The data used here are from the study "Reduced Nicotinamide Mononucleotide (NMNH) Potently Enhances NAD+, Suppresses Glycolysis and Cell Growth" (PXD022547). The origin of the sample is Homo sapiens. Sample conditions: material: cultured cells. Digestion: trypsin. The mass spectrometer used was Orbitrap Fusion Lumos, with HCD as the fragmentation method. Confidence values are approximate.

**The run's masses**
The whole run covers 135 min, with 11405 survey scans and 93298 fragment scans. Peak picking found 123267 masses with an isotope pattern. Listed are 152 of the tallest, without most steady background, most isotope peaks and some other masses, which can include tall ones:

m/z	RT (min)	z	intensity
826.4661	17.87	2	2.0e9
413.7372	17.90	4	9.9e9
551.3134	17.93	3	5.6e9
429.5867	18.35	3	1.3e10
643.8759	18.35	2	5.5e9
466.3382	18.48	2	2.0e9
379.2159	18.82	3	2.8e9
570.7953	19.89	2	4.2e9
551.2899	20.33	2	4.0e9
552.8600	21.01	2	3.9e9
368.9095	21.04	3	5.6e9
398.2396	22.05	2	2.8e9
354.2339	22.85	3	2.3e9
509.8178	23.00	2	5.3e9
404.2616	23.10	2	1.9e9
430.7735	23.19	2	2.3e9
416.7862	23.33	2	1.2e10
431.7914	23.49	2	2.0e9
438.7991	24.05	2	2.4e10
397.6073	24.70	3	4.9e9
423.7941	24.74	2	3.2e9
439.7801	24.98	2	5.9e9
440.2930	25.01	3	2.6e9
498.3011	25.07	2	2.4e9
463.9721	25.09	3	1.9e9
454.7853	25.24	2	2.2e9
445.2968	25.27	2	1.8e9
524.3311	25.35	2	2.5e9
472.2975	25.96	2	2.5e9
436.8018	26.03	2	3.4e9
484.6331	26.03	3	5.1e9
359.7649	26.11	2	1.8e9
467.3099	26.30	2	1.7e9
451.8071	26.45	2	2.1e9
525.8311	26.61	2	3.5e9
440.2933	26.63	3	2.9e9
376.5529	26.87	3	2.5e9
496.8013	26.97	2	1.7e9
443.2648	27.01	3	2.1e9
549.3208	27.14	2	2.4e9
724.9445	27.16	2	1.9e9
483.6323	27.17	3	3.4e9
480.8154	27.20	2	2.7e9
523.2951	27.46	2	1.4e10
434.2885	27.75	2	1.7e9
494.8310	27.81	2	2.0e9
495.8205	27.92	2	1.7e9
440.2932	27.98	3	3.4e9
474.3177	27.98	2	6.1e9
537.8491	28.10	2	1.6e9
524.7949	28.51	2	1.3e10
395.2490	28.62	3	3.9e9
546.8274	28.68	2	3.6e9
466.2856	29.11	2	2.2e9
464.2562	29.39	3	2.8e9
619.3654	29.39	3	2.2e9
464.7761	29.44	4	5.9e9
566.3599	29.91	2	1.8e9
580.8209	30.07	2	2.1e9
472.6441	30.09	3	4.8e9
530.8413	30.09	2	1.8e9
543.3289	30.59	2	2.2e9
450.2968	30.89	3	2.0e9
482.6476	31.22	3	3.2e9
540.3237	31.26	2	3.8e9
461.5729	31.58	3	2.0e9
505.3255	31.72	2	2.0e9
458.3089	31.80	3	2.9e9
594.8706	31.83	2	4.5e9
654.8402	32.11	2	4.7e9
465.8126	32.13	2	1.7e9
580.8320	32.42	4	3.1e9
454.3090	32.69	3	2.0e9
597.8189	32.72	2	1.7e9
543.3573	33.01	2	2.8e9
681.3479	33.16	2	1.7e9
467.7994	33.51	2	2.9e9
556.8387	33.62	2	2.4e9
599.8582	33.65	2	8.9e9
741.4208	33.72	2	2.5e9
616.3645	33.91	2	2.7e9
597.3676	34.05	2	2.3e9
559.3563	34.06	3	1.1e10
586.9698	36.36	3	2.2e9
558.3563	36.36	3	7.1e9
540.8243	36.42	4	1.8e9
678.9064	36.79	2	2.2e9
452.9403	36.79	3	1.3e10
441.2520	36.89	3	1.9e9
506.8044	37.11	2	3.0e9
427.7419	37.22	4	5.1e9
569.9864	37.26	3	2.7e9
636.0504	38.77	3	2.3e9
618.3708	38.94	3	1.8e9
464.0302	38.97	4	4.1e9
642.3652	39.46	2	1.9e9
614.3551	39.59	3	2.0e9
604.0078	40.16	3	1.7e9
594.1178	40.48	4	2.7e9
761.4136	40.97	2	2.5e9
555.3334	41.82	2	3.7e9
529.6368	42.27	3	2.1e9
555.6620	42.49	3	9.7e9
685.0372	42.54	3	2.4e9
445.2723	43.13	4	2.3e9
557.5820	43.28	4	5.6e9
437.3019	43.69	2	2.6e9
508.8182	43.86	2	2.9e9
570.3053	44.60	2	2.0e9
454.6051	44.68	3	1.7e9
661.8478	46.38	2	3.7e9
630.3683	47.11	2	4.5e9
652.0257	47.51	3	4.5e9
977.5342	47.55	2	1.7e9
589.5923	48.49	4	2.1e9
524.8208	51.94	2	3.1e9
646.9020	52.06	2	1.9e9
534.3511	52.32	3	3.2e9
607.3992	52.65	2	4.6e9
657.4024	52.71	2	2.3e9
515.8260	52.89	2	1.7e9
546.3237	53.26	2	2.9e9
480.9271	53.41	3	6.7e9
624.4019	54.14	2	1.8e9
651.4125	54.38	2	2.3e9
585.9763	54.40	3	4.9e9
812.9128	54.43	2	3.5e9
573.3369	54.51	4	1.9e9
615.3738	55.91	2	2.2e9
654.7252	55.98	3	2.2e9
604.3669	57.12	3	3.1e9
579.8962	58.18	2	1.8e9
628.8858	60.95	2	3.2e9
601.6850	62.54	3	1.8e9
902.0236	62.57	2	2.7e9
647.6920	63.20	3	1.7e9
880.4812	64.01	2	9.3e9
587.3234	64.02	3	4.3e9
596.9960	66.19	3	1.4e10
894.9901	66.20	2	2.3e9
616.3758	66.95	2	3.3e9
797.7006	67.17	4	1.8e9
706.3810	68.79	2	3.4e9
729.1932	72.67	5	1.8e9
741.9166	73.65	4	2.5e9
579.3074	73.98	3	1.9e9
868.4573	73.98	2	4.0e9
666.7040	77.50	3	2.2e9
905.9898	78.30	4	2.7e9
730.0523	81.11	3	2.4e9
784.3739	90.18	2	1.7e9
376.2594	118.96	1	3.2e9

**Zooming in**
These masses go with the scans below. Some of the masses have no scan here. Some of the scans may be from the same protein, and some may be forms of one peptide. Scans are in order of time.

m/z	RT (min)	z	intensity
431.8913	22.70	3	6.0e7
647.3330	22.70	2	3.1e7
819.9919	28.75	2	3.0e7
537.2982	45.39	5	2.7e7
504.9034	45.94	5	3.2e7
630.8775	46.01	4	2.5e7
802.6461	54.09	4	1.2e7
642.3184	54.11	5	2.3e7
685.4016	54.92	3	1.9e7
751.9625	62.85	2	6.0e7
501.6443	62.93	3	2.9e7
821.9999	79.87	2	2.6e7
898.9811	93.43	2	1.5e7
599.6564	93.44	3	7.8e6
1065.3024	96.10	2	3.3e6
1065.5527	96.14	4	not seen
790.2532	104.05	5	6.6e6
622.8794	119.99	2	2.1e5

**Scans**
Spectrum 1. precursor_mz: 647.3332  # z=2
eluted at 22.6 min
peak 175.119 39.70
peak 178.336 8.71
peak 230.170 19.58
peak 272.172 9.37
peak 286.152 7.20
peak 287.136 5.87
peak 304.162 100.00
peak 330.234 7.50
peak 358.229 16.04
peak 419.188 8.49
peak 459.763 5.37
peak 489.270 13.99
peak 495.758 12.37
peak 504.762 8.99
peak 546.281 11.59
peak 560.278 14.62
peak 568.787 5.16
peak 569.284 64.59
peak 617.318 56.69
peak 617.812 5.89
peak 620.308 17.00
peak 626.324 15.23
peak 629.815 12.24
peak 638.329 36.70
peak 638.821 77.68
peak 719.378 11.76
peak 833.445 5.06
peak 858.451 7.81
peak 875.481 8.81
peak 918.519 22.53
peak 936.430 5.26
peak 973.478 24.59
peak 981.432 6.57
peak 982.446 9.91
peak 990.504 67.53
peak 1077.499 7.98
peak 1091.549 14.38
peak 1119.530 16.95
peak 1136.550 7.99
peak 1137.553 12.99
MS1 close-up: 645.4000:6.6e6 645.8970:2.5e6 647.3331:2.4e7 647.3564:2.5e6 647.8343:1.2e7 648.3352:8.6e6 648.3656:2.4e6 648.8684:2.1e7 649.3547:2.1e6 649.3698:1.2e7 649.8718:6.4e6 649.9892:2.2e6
Marked peaks: 175.12 = y1, 304.16 = y2, 419.19 = y3, 936.43 = y7, 358.23 = b1, 489.27 = b2, 620.31 = b3, 719.38 = b4, 875.48 = b5, 990.50 = b6, 495.76 = b6^2+, 560.28 = b7^2+, 286.15 = y2-H2O, 287.14 = y2-NH3, 858.45 = b5-NH3, 973.48 = b6-NH3, 330.23 = a1, 638.33 = p-H2O^2+, 638.82 = p-NH3^2+, 230.17 = intact tag
Best match: [TMT6plex]-QMMVRDER [near certain]

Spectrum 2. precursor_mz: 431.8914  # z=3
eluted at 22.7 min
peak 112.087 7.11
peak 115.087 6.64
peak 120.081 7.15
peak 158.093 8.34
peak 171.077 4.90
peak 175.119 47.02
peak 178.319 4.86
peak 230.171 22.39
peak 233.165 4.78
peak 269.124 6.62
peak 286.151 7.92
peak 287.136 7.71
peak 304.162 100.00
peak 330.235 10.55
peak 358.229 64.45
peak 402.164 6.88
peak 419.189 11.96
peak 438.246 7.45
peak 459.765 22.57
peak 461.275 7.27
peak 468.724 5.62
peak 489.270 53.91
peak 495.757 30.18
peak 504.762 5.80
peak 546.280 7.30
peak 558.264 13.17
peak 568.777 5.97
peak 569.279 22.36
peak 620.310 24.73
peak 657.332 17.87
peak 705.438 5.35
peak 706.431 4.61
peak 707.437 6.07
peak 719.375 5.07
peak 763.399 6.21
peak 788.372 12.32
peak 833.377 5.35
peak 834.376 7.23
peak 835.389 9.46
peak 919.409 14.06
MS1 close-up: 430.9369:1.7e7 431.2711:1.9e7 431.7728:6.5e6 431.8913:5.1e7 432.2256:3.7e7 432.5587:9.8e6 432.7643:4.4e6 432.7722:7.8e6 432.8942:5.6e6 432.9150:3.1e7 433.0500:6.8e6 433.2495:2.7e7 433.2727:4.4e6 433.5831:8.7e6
Same neutral mass as scan 1, in a different charge state and at about the same time. The peaks in common include that scan's b1, b2, b3, b4, b6^2+, y1, y2 and y3.
Marked peaks: 175.12 = y1, 304.16 = y2, 419.19 = y3, 468.72 = y7^2+, 358.23 = b1, 489.27 = b2, 620.31 = b3, 719.38 = b4, 438.25 = b5^2+, 495.76 = b6^2+, 158.09 = y1-NH3, 286.15 = y2-H2O, 287.14 = y2-NH3, 402.16 = y3-NH3, 558.26 = y4-NH3, 657.33 = y5-NH3, 788.37 = y6-NH3, 919.41 = y7-NH3, 330.24 = a1, 461.28 = a2, 112.09 = imm. R-NH3, 230.17 = intact tag
Best match: [TMT6plex]-QMMVRDER [near certain]

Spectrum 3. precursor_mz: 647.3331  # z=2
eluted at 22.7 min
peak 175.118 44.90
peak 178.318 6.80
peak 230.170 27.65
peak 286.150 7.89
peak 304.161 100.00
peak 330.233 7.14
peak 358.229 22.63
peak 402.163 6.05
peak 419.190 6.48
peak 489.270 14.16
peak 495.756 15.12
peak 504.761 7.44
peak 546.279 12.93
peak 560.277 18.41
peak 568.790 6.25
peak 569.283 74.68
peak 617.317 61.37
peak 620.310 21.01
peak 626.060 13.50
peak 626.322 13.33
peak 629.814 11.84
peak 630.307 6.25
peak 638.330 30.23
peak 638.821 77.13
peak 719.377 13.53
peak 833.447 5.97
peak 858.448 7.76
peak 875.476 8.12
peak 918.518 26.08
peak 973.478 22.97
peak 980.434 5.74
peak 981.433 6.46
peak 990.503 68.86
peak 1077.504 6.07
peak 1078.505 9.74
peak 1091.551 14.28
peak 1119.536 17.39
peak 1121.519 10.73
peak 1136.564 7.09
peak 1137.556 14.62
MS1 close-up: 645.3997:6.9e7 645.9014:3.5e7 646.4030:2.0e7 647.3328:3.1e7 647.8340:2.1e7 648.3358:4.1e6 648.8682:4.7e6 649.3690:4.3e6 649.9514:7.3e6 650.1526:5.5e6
The same precursor as scan 1 and at about the same time. Shared peaks include that scan's b4, b5, b6, b6^2+, b7^2+, y1, y2 and y3.
Marked peaks: 175.12 = y1, 304.16 = y2, 419.19 = y3, 358.23 = b1, 489.27 = b2, 620.31 = b3, 719.38 = b4, 875.48 = b5, 990.50 = b6, 495.76 = b6^2+, 1119.54 = b7, 560.28 = b7^2+, 286.15 = y2-H2O, 402.16 = y3-NH3, 858.45 = b5-NH3, 973.48 = b6-NH3, 330.23 = a1, 1091.55 = a7, 638.33 = p-H2O^2+, 638.82 = p-NH3^2+, 230.17 = intact tag
Best match: [TMT6plex]-QMMVRDER [near certain]

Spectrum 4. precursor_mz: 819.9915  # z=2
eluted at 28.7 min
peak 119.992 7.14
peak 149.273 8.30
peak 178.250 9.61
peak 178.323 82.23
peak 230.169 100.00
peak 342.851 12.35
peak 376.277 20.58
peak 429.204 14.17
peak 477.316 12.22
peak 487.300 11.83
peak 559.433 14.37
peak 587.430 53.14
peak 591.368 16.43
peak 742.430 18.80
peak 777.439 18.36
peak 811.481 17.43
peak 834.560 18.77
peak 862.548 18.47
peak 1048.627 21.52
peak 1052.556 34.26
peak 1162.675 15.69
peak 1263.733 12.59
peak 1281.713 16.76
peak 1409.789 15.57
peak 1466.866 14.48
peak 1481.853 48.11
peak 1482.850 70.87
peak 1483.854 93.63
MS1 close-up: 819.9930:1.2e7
Marked peaks: 376.28 = y1, 477.32 = y2, 591.37 = y3, 777.44 = y5, 1052.56 = y7, 587.43 = b1, 862.55 = b3, 1048.63 = b5, 1162.68 = b6, 1263.73 = b7, 559.43 = a1, 834.56 = a3, 811.48 = p-NH3^2+, 230.17 = intact tag
Best match: [TMT6plex]-K[TMT6plex]FQGENTK[TMT6plex] [near certain]

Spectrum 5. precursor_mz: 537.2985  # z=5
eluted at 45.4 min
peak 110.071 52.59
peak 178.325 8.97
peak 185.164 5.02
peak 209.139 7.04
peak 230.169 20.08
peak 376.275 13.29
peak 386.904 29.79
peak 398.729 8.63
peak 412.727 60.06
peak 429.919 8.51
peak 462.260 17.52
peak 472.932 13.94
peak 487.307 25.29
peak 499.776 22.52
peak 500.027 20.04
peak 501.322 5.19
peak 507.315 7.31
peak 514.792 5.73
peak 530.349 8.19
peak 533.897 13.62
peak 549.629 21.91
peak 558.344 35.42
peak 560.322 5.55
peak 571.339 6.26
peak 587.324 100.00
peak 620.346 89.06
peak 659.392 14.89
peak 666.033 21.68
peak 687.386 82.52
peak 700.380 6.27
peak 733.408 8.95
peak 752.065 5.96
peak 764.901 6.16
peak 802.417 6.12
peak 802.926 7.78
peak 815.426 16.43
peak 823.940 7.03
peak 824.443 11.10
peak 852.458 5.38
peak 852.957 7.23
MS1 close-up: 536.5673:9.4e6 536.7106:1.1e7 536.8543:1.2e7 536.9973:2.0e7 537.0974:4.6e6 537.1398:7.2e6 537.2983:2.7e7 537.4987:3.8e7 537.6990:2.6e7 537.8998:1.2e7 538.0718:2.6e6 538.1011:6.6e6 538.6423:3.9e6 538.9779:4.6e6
Marked peaks: 376.28 = y1, 507.32 = y2, 733.41 = y4, 386.90 = y7^3+, 429.92 = y8^3+, 472.93 = y9^3+, 823.94 = y11^2+, 549.63 = y11^3+, 587.32 = y12^3+, 620.35 = y13^3+, 666.03 = y14^3+, 487.31 = b3, 558.34 = b4, 687.39 = b5, 824.44 = b6, 412.73 = b6^2+, 462.26 = b7^2+, 514.79 = y6-NH3^2+, 571.34 = y7-NH3^2+, 700.38 = y9-NH3^2+, 764.90 = y10-NH3^2+, 815.43 = y11-NH3^2+, 560.32 = b9-H2O^2+, 530.35 = a4, 659.39 = a5, 533.90 = p-NH3^5+, 110.07 = imm. H, 230.17 = intact tag
Best match: [TMT6plex]-SLGAEHVITEEELRRPEMK[TMT6plex] [near certain]

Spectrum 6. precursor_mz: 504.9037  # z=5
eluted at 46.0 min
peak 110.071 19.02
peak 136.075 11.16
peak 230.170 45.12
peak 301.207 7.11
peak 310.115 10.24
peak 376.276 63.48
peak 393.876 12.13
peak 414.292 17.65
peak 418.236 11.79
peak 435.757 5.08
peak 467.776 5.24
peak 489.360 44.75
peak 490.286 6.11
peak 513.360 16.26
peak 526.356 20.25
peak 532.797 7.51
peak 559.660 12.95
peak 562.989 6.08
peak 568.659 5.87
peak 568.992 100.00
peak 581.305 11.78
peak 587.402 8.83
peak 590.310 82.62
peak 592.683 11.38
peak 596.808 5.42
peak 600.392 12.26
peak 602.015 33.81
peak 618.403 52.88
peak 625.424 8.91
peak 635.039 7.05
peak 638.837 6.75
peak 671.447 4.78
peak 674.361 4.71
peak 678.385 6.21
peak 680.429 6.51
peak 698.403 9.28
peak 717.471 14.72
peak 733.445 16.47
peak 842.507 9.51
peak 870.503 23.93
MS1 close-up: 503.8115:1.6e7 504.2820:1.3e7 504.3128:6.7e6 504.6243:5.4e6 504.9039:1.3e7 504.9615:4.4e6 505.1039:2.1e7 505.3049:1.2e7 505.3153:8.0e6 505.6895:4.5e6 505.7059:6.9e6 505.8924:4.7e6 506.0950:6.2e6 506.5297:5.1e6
Marked peaks: 376.28 = y1, 489.36 = y2, 618.40 = y3, 717.47 = y4, 587.40 = y6^2+, 671.45 = y8^2+, 301.21 = b1, 414.29 = b2, 513.36 = b3, 733.45 = b5, 870.50 = b6, 435.76 = b6^2+, 532.80 = b8^2+, 590.31 = b9^2+, 393.88 = b9^3+, 638.84 = b10^2+, 674.36 = b11^2+, 568.99 = b12^3+, 602.02 = b13^3+, 635.04 = b14^3+, 600.39 = y3-H2O, 581.31 = b9-H2O^2+, 842.51 = a6, 310.12 = int(HGD), 526.36 = int(PAK[TMT6plex]), 625.42 = int(PAK[TMT6plex]V), 110.07 = imm. H, 136.08 = imm. Y, 230.17 = intact tag
Best match: [TMT6plex]-ALVYGHHGDPAK[TMT6plex]VVELK[TMT6plex] [near certain]

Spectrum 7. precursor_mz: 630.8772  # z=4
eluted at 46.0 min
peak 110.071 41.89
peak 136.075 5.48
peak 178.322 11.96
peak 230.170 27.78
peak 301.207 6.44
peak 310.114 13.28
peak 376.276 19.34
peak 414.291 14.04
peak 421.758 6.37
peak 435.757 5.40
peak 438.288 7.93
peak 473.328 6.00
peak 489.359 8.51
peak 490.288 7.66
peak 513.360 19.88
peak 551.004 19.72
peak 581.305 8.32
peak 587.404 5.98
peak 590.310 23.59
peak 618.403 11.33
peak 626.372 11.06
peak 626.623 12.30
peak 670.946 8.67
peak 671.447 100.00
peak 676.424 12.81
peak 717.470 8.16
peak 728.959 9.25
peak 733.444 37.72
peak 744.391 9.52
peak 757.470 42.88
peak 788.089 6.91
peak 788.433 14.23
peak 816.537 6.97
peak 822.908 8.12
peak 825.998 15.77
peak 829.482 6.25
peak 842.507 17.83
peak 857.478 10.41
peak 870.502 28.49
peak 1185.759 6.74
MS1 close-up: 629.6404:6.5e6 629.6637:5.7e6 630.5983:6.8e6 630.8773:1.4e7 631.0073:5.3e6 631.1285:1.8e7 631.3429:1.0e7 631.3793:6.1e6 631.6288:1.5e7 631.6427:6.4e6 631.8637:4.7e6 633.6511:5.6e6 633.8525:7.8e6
Same neutral mass as scan 6, in a different charge state and at about the same time. The peaks in common include that scan's b6^2+, b9^2+, y1, y2, y3, y4, y6^2+ and y8^2+.
Marked peaks: 376.28 = y1, 489.36 = y2, 618.40 = y3, 717.47 = y4, 816.54 = y5, 587.40 = y6^2+, 671.45 = y8^2+, 728.96 = y9^2+, 757.47 = y10^2+, 826.00 = y11^2+, 551.00 = y11^3+, 301.21 = b1, 414.29 = b2, 513.36 = b3, 676.42 = b4, 733.44 = b5, 870.50 = b6, 435.76 = b6^2+, 590.31 = b9^2+, 581.31 = b9-H2O^2+, 842.51 = a6, 626.37 = p-H2O^4+, 626.62 = p-NH3^4+, 310.11 = int(HGD), 110.07 = imm. H, 136.08 = imm. Y, 230.17 = intact tag
Best match: [TMT6plex]-ALVYGHHGDPAK[TMT6plex]VVELK[TMT6plex] [near certain]

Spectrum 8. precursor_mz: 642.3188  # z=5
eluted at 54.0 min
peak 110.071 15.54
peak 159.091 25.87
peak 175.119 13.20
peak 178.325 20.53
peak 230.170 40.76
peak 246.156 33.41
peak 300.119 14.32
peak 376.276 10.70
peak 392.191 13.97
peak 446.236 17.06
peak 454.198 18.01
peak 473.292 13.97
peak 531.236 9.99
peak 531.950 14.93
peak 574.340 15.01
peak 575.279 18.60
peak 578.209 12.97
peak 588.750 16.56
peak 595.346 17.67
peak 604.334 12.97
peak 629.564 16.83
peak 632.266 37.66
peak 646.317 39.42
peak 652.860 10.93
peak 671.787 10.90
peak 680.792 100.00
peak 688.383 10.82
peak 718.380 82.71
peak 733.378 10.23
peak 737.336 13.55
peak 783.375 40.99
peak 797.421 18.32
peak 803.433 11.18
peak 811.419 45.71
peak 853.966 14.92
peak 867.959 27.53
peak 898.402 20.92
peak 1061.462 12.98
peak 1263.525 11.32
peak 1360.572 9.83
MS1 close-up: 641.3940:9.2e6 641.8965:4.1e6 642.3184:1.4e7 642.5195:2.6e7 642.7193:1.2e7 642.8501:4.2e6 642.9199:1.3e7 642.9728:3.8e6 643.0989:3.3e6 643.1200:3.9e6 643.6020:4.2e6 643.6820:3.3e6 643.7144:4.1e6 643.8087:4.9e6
Marked peaks: 175.12 = y1, 246.16 = y2, 446.24 = y4, 575.28 = y5, 646.32 = y6, 783.38 = y7, 392.19 = y7^2+, 898.40 = y8, 1061.46 = y9, 531.24 = y9^2+, 588.75 = y10^2+, 1263.53 = y11, 632.27 = y11^2+, 1360.57 = y12, 680.79 = y12^2+, 454.20 = y12^3+, 737.34 = y13^2+, 604.33 = b3, 733.38 = b4, 718.38 = b8^2+, 811.42 = b9^2+, 867.96 = b10^2+, 671.79 = y12-H2O^2+, 300.12 = int(PSD), 473.29 = int(DK[TMT6plex]), 574.34 = int(TK[TMT6plex]D), 578.21 = int(PSDYD), 110.07 = imm. H, 159.09 = imm. W, 230.17 = intact tag
Best match: MDK[TMT6plex]EETK[TMT6plex]DWILPSDYDHAEAEAR [near certain]

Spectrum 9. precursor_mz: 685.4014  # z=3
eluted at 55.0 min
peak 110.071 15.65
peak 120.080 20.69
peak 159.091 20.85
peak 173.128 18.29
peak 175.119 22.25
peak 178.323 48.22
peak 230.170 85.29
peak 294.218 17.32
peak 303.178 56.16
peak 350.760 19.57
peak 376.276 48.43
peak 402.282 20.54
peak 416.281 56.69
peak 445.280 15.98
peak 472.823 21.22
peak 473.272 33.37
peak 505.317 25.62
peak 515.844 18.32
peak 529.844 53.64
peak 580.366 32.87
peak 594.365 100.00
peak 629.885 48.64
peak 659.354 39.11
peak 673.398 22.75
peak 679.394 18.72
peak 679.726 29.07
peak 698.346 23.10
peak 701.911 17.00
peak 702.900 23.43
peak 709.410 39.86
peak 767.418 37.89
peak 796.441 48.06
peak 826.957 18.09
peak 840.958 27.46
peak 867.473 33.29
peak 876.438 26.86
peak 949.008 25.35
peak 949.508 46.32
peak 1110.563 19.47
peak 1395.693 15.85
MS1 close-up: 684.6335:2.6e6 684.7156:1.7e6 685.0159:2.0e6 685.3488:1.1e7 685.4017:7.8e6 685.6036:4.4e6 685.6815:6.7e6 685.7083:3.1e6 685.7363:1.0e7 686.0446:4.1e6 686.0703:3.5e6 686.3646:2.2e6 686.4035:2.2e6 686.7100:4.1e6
Marked peaks: 376.28 = y1, 505.32 = y2, 709.41 = y4, 796.44 = y5, 867.47 = y6, 1110.56 = y8, 294.22 = b1^2+, 350.76 = b2^2+, 416.28 = b3^2+, 472.82 = b4^2+, 529.84 = b5^2+, 594.37 = b6^2+, 629.89 = b7^2+, 673.40 = b8^2+, 701.91 = b9^2+, 679.39 = p-H2O^3+, 679.73 = p-NH3^3+, 120.08 = imm. F, 230.17 = intact tag
Best match: [TMT6plex]-K[TMT6plex]IMLNEASGFEK[TMT6plex] [near certain]

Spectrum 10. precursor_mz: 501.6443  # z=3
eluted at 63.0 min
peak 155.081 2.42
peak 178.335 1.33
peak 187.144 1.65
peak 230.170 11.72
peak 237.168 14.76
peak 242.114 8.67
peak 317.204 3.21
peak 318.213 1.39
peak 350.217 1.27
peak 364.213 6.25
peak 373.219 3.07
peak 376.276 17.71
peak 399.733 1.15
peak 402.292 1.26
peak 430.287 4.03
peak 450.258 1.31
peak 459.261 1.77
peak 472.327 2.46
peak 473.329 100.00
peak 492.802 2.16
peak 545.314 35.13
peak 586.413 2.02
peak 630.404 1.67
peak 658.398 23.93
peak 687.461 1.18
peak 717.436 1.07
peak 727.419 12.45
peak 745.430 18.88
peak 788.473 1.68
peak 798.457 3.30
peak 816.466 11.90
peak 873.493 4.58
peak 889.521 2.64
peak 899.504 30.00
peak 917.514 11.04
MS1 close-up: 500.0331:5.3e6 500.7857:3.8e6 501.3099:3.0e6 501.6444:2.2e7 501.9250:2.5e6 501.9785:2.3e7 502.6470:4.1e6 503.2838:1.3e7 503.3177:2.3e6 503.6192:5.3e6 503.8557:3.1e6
Marked peaks: 376.28 = y1, 473.33 = y2, 237.17 = y2^2+, 586.41 = y3, 687.46 = y4, 317.20 = b1, 430.29 = b2, 545.31 = b3, 658.40 = b4, 745.43 = b5, 816.47 = b6, 917.51 = b7, 727.42 = b5-H2O, 798.46 = b6-H2O, 899.50 = b7-H2O, 402.29 = a2, 630.40 = a4, 717.44 = a5, 788.47 = a6, 889.52 = a7, 230.17 = intact tag
Best match: [TMT6plex]-SIDISATIPK[TMT6plex] [near certain]

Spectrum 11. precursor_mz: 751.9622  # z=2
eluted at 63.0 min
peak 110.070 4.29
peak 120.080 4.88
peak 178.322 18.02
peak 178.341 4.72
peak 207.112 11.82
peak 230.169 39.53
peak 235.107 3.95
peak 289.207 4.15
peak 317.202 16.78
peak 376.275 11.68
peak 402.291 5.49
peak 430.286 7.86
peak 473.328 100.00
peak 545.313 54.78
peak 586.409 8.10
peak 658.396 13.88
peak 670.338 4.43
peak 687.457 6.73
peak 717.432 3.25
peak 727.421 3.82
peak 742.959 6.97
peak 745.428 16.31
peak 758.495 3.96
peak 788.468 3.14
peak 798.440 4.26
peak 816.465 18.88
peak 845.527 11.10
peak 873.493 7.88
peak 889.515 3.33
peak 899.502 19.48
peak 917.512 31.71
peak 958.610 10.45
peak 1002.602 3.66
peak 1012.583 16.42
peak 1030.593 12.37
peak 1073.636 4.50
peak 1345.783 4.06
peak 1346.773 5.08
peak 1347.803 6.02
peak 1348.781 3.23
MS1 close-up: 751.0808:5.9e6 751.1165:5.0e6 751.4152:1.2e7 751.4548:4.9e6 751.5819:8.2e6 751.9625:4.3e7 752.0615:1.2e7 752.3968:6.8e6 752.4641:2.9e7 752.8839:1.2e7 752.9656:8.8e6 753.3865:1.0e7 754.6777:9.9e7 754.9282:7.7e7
Same neutral mass as scan 10, at another charge and at about the same time. Recurring here: that scan's b4, b5, b6, b7, y1, y2, y3 and y4.
Marked peaks: 376.28 = y1, 473.33 = y2, 586.41 = y3, 687.46 = y4, 758.50 = y5, 845.53 = y6, 958.61 = y7, 1073.64 = y8, 317.20 = b1, 430.29 = b2, 545.31 = b3, 658.40 = b4, 745.43 = b5, 816.47 = b6, 917.51 = b7, 1030.59 = b8, 727.42 = b5-H2O, 899.50 = b7-H2O, 1012.58 = b8-H2O, 289.21 = a1, 402.29 = a2, 717.43 = a5, 788.47 = a6, 889.52 = a7, 1002.60 = a8, 742.96 = p-H2O^2+, 230.17 = intact tag
Best match: [TMT6plex]-SIDISATIPK[TMT6plex] [near certain]

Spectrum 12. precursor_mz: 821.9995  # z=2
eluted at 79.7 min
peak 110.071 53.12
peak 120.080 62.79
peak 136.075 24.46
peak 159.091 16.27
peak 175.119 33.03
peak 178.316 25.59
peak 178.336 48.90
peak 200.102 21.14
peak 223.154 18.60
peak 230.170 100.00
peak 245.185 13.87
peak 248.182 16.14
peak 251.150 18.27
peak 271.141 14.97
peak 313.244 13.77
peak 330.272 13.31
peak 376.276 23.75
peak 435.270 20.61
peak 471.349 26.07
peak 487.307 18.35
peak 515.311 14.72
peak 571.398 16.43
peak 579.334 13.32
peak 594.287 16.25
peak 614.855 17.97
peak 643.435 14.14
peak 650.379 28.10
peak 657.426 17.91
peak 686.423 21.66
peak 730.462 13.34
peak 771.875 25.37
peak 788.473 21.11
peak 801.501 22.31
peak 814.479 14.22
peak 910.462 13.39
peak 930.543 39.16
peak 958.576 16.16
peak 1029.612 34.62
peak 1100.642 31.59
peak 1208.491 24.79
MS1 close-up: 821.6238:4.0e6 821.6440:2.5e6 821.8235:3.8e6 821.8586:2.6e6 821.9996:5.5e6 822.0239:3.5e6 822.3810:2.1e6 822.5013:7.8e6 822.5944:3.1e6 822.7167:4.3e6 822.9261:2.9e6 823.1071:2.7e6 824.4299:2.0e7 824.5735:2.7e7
Marked peaks: 245.19 = y2, 801.50 = b6, 930.54 = b7, 1029.61 = b8, 515.31 = b8^2+, 1100.64 = b9, 614.86 = b10^2+, 650.38 = b11^2+, 271.14 = int(AQA), 230.17 = intact tag
Best match: AASTIK[TMT6plex]EVAQAVLL [near certain]

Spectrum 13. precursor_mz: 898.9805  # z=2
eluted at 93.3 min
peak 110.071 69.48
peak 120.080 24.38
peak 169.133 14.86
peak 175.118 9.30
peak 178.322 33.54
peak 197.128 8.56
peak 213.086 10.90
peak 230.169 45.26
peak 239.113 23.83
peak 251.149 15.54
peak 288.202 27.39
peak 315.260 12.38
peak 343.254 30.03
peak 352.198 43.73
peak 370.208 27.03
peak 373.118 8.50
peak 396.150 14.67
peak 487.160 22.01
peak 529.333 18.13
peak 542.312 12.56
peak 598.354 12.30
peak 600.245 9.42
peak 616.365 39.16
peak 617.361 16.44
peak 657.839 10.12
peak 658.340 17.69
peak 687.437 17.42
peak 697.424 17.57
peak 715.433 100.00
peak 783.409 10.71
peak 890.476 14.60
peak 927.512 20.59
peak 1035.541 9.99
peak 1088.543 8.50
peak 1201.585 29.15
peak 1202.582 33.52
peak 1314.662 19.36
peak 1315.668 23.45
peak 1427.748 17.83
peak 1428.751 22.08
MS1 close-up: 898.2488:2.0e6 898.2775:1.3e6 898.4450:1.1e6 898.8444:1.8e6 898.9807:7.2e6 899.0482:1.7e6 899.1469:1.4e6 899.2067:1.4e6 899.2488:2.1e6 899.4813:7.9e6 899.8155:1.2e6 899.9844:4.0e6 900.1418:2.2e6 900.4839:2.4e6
Marked peaks: 370.21 = y3, 343.25 = b1, 529.33 = b2, 616.37 = b3, 715.43 = b4, 927.51 = b6, 1201.59 = b8, 1314.66 = b9, 1427.75 = b10, 352.20 = y3-H2O, 598.35 = b3-H2O, 697.42 = b4-H2O, 315.26 = a1, 687.44 = a4, 169.13 = int(VP-CO), 197.13 = int(VP), 213.09 = int(PD), 239.11 = int(HT), 251.15 = int(LH), 373.12 = int(PDC[Carbamidomethyl]), 487.16 = int(PDC[Carbamidomethyl]N), 600.25 = int(PDC[Carbamidomethyl]NL), 110.07 = imm. H, 230.17 = intact tag, 1202.58 = b8 iso1, 1315.67 = b9 iso1, 1428.75 = b10 iso1
Best match: [TMT6plex]-LWSVPDC[Carbamidomethyl]NLLHTL [near certain]

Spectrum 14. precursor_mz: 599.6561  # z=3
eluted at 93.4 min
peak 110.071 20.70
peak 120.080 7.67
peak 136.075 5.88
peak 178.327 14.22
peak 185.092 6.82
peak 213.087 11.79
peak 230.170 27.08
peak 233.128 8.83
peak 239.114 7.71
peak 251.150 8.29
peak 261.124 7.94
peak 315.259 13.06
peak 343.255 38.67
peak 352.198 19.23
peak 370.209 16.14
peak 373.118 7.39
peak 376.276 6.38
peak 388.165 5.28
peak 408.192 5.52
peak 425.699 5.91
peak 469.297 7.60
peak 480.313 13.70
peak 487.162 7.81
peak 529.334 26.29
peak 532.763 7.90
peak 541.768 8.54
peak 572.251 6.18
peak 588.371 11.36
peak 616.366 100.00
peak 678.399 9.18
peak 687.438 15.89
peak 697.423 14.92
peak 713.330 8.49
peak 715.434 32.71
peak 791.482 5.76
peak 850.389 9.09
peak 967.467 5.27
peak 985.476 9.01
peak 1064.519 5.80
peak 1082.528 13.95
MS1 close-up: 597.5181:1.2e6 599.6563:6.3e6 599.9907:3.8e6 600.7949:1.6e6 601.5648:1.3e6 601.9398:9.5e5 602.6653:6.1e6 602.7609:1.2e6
Same neutral mass as scan 13, at another charge and at about the same time. Shared peaks include scan 13's b1, b2, b3, b4 and y3.
Marked peaks: 370.21 = y3, 985.48 = y8, 1082.53 = y9, 541.77 = y9^2+, 343.26 = b1, 529.33 = b2, 616.37 = b3, 715.43 = b4, 352.20 = y3-H2O, 967.47 = y8-H2O, 1064.52 = y9-H2O, 532.76 = y9-H2O^2+, 697.42 = b4-H2O, 315.26 = a1, 588.37 = a3, 687.44 = a4, 185.09 = int(PD-CO), 213.09 = int(PD), 239.11 = int(HT), 251.15 = int(LH), 373.12 = int(PDC[Carbamidomethyl]), 388.17 = int(C[Carbamidomethyl]NL), 487.16 = int(PDC[Carbamidomethyl]N), 713.33 = int(PDC[Carbamidomethyl]NLL), 110.07 = imm. H, 230.17 = intact tag
Best match: [TMT6plex]-LWSVPDC[Carbamidomethyl]NLLHTL [near certain]

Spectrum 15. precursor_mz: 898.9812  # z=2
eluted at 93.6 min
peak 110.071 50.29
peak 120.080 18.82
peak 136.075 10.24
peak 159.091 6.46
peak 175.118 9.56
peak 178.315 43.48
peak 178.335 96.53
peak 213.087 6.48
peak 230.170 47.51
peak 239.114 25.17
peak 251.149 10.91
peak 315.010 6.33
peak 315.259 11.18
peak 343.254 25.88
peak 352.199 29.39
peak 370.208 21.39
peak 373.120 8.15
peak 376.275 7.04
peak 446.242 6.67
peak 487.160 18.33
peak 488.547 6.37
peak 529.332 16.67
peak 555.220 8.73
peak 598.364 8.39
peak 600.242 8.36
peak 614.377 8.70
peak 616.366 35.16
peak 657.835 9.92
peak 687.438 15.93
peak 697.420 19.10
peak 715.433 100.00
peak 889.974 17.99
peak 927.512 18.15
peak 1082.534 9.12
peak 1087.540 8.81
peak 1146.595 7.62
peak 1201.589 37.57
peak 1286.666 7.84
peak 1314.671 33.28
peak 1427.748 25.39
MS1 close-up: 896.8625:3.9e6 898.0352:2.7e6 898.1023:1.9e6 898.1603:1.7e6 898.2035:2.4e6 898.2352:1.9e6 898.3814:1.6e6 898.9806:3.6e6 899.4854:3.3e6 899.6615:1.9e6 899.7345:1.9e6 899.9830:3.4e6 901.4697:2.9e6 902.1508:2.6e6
The same neutral mass as scan 14, in a different charge state and at about the same time. The peaks in common include that scan's b1, b2, b3, b4, y3 and y9.
Marked peaks: 370.21 = y3, 1082.53 = y9, 343.25 = b1, 529.33 = b2, 616.37 = b3, 715.43 = b4, 927.51 = b6, 1087.54 = b7, 1201.59 = b8, 1314.67 = b9, 1427.75 = b10, 352.20 = y3-H2O, 697.42 = b4-H2O, 315.26 = a1, 687.44 = a4, 1286.67 = a9, 889.97 = p-H2O^2+, 213.09 = int(PD), 239.11 = int(HT), 251.15 = int(LH), 373.12 = int(PDC[Carbamidomethyl]), 487.16 = int(PDC[Carbamidomethyl]N), 600.24 = int(PDC[Carbamidomethyl]NL), 110.07 = imm. H, 159.09 = imm. W, 230.17 = intact tag
Best match: [TMT6plex]-LWSVPDC[Carbamidomethyl]NLLHTL [near certain]

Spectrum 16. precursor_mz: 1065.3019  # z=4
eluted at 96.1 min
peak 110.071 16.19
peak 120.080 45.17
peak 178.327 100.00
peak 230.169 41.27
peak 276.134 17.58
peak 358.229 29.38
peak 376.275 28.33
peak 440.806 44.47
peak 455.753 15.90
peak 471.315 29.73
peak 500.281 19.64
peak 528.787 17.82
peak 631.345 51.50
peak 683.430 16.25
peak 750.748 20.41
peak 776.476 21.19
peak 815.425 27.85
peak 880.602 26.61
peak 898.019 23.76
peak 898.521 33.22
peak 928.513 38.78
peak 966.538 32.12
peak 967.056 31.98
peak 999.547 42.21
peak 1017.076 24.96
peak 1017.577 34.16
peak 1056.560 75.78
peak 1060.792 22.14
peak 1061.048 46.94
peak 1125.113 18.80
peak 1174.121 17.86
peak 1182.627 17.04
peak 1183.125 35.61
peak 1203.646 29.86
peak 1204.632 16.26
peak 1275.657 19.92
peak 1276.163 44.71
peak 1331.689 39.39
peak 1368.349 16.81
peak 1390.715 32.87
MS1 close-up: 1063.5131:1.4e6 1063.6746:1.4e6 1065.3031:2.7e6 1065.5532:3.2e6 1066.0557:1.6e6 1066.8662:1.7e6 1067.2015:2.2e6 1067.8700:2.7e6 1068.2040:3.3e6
Marked peaks: 376.28 = y1, 880.60 = y3, 440.81 = y3^2+, 683.43 = y8^2+, 776.48 = y10^2+, 898.02 = y12^2+, 966.54 = y13^2+, 1017.08 = y14^2+, 1125.11 = y16^2+, 1182.63 = y17^2+, 1275.66 = y18^2+, 358.23 = b1, 471.32 = b2, 631.35 = b3, 815.43 = b5, 928.51 = b6, 999.55 = b7, 1056.56 = b8, 1203.65 = b9, 1331.69 = b10, 1174.12 = y17-NH3^2+, 1060.79 = p-NH3^4+, 276.13 = int(FQ), 110.07 = imm. H, 120.08 = imm. F, 230.17 = intact tag, 898.52 = y12^2+ iso1, 1017.58 = y14^2+ iso1, 1061.05 = p-NH3^4+ iso1, 1183.13 = y17^2+ iso1, 1276.16 = y18^2+ iso1
Best match: [TMT6plex]-QIC[Carbamidomethyl]PSLAGFQFTQWDSETHNESVSALVDK[TMT6plex]FK[TMT6plex] selected as M+1 [near certain]

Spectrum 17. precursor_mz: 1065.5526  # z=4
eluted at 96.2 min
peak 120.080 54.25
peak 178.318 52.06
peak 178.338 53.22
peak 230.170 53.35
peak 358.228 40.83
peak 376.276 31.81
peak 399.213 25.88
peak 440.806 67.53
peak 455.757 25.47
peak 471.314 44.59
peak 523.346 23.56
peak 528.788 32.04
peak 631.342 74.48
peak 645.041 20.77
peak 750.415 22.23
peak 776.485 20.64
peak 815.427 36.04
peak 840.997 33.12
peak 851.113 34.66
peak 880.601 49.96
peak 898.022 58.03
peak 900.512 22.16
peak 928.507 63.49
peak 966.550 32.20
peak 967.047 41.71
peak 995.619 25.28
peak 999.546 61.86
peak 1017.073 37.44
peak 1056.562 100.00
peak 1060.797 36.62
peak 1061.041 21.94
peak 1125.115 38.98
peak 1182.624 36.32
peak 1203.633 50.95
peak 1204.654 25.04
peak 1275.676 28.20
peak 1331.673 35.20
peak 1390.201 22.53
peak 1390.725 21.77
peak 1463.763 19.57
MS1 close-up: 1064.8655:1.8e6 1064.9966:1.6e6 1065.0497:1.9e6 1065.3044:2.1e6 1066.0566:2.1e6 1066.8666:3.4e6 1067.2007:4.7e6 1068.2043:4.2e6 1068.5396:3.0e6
Marked peaks: 376.28 = y1, 523.35 = y2, 880.60 = y3, 440.81 = y3^2+, 995.62 = y4, 776.49 = y10^2+, 841.00 = y11^2+, 898.02 = y12^2+, 966.55 = y13^2+, 1017.07 = y14^2+, 1125.12 = y16^2+, 750.42 = y16^3+, 1182.62 = y17^2+, 1275.68 = y18^2+, 1390.20 = y20^2+, 1463.76 = y21^2+, 358.23 = b1, 471.31 = b2, 631.34 = b3, 815.43 = b5, 928.51 = b6, 999.55 = b7, 1056.56 = b8, 1203.63 = b9, 1331.67 = b10, 900.51 = a6, 1060.80 = p-NH3^4+, 120.08 = imm. F, 230.17 = intact tag, 967.05 = y13^2+ iso1, 1061.04 = p-NH3^4+ iso1
Best match: [TMT6plex]-QIC[Carbamidomethyl]PSLAGFQFTQWDSETHNESVSALVDK[TMT6plex]FK[TMT6plex] selected as M+2 [near certain]

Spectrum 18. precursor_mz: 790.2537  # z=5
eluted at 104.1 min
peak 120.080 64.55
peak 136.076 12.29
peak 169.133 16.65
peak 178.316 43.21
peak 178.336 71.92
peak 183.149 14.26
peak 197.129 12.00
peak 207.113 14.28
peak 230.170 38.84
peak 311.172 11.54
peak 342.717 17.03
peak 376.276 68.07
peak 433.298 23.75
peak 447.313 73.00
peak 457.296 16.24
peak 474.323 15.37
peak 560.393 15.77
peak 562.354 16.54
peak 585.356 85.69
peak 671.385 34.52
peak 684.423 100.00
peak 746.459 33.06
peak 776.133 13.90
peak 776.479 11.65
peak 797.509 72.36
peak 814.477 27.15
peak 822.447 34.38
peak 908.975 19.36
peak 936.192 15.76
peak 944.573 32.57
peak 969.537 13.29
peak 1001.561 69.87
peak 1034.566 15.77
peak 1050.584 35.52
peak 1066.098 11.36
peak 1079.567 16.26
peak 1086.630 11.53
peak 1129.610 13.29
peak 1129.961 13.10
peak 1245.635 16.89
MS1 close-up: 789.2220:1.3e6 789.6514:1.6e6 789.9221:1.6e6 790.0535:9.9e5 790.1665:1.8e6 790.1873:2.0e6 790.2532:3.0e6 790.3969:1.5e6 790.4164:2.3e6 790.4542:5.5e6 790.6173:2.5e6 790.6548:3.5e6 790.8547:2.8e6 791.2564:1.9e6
Marked peaks: 376.28 = y1, 447.31 = y2, 560.39 = y3, 746.46 = y5, 776.13 = y14^3+, 814.48 = y15^3+, 936.19 = y18^3+, 1001.56 = y20^3+, 1050.58 = y21^3+, 457.30 = b2, 585.36 = b3, 684.42 = b4, 797.51 = b5, 944.57 = b6, 1034.57 = b20^3+, 1129.61 = b23^3+, 169.13 = int(PV-CO), 197.13 = int(PV), 120.08 = imm. F, 136.08 = imm. Y, 230.17 = intact tag
Best match: [TMT6plex]-LNQVIFPVSYN[Deamidated]DK[TMT6plex]FYK[TMT6plex]DVLEVGELAK[TMT6plex] selected as M+1 [very likely]

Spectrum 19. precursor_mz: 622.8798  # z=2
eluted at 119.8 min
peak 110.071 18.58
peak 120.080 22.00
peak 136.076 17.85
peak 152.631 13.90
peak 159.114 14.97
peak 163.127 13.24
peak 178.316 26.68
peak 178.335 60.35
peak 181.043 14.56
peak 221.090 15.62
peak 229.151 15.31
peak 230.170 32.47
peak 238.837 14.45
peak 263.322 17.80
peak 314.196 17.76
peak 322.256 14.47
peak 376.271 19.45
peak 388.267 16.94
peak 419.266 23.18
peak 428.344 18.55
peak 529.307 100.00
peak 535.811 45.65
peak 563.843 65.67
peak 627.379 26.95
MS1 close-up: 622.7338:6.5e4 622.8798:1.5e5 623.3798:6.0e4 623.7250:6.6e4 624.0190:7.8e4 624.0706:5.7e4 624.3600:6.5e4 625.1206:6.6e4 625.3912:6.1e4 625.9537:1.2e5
Marked peaks: nothing assigned
Best match: unidentified

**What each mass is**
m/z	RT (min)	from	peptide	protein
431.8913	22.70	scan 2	[TMT6plex]-QMMVRDER	CALU
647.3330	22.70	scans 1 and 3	[TMT6plex]-QMMVRDER	CALU
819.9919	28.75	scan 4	[TMT6plex]-K[TMT6plex]FQGENTK[TMT6plex]	CCDC124
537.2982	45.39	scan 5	[TMT6plex]-SLGAEHVITEEELRRPEMK[TMT6plex]	MECR
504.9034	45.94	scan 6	[TMT6plex]-ALVYGHHGDPAK[TMT6plex]VVELK[TMT6plex]	MECR
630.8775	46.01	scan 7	[TMT6plex]-ALVYGHHGDPAK[TMT6plex]VVELK[TMT6plex]	MECR
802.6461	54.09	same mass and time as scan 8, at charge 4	MDK[TMT6plex]EETK[TMT6plex]DWILPSDYDHAEAEAR	CALU
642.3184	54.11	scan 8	MDK[TMT6plex]EETK[TMT6plex]DWILPSDYDHAEAEAR	CALU
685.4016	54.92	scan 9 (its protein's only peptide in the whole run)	[TMT6plex]-K[TMT6plex]IMLNEASGFEK[TMT6plex]	ERCC6 (rests on one peptide)
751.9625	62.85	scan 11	[TMT6plex]-SIDISATIPK[TMT6plex]	NCAPH
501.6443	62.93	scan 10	[TMT6plex]-SIDISATIPK[TMT6plex]	NCAPH
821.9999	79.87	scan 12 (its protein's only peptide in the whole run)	AASTIK[TMT6plex]EVAQAVLL	SPTLC1 (rests on one peptide)
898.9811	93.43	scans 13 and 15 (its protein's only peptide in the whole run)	[TMT6plex]-LWSVPDC[Carbamidomethyl]NLLHTL	PRPF4 (rests on one peptide)
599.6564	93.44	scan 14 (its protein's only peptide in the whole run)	[TMT6plex]-LWSVPDC[Carbamidomethyl]NLLHTL	PRPF4 (rests on one peptide)
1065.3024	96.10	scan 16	[TMT6plex]-QIC[Carbamidomethyl]PSLAGFQFTQWDSETHNESVSALVDK[TMT6plex]FK[TMT6plex] selected as M+1	NCAPH
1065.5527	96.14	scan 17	[TMT6plex]-QIC[Carbamidomethyl]PSLAGFQFTQWDSETHNESVSALVDK[TMT6plex]FK[TMT6plex] selected as M+2	NCAPH
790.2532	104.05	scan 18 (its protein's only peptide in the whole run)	[TMT6plex]-LNQVIFPVSYN[Deamidated]DK[TMT6plex]FYK[TMT6plex]DVLEVGELAK[TMT6plex] selected as M+1	NAA50 (rests on one peptide)
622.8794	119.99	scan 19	unlabelled	-

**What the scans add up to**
- Scans 1, 2, 3 and 8: 2 peptides of Calumenin (CALU, O43852). These scans cover residues 151-158 and 249-271 of its 315 residues.
- Scans 5, 6 and 7: 2 peptides of Enoyl-[acyl-carrier-protein] reductase, mitochondrial (MECR, Q9BV79). These scans cover residues 45-61 and 230-248 of its 373 residues.
- Scans 10, 11, 16 and 17: 2 peptides of Condensin complex subunit 2 (NCAPH, Q15003). These scans cover residues 92-101 and 314-344 of its 741 residues.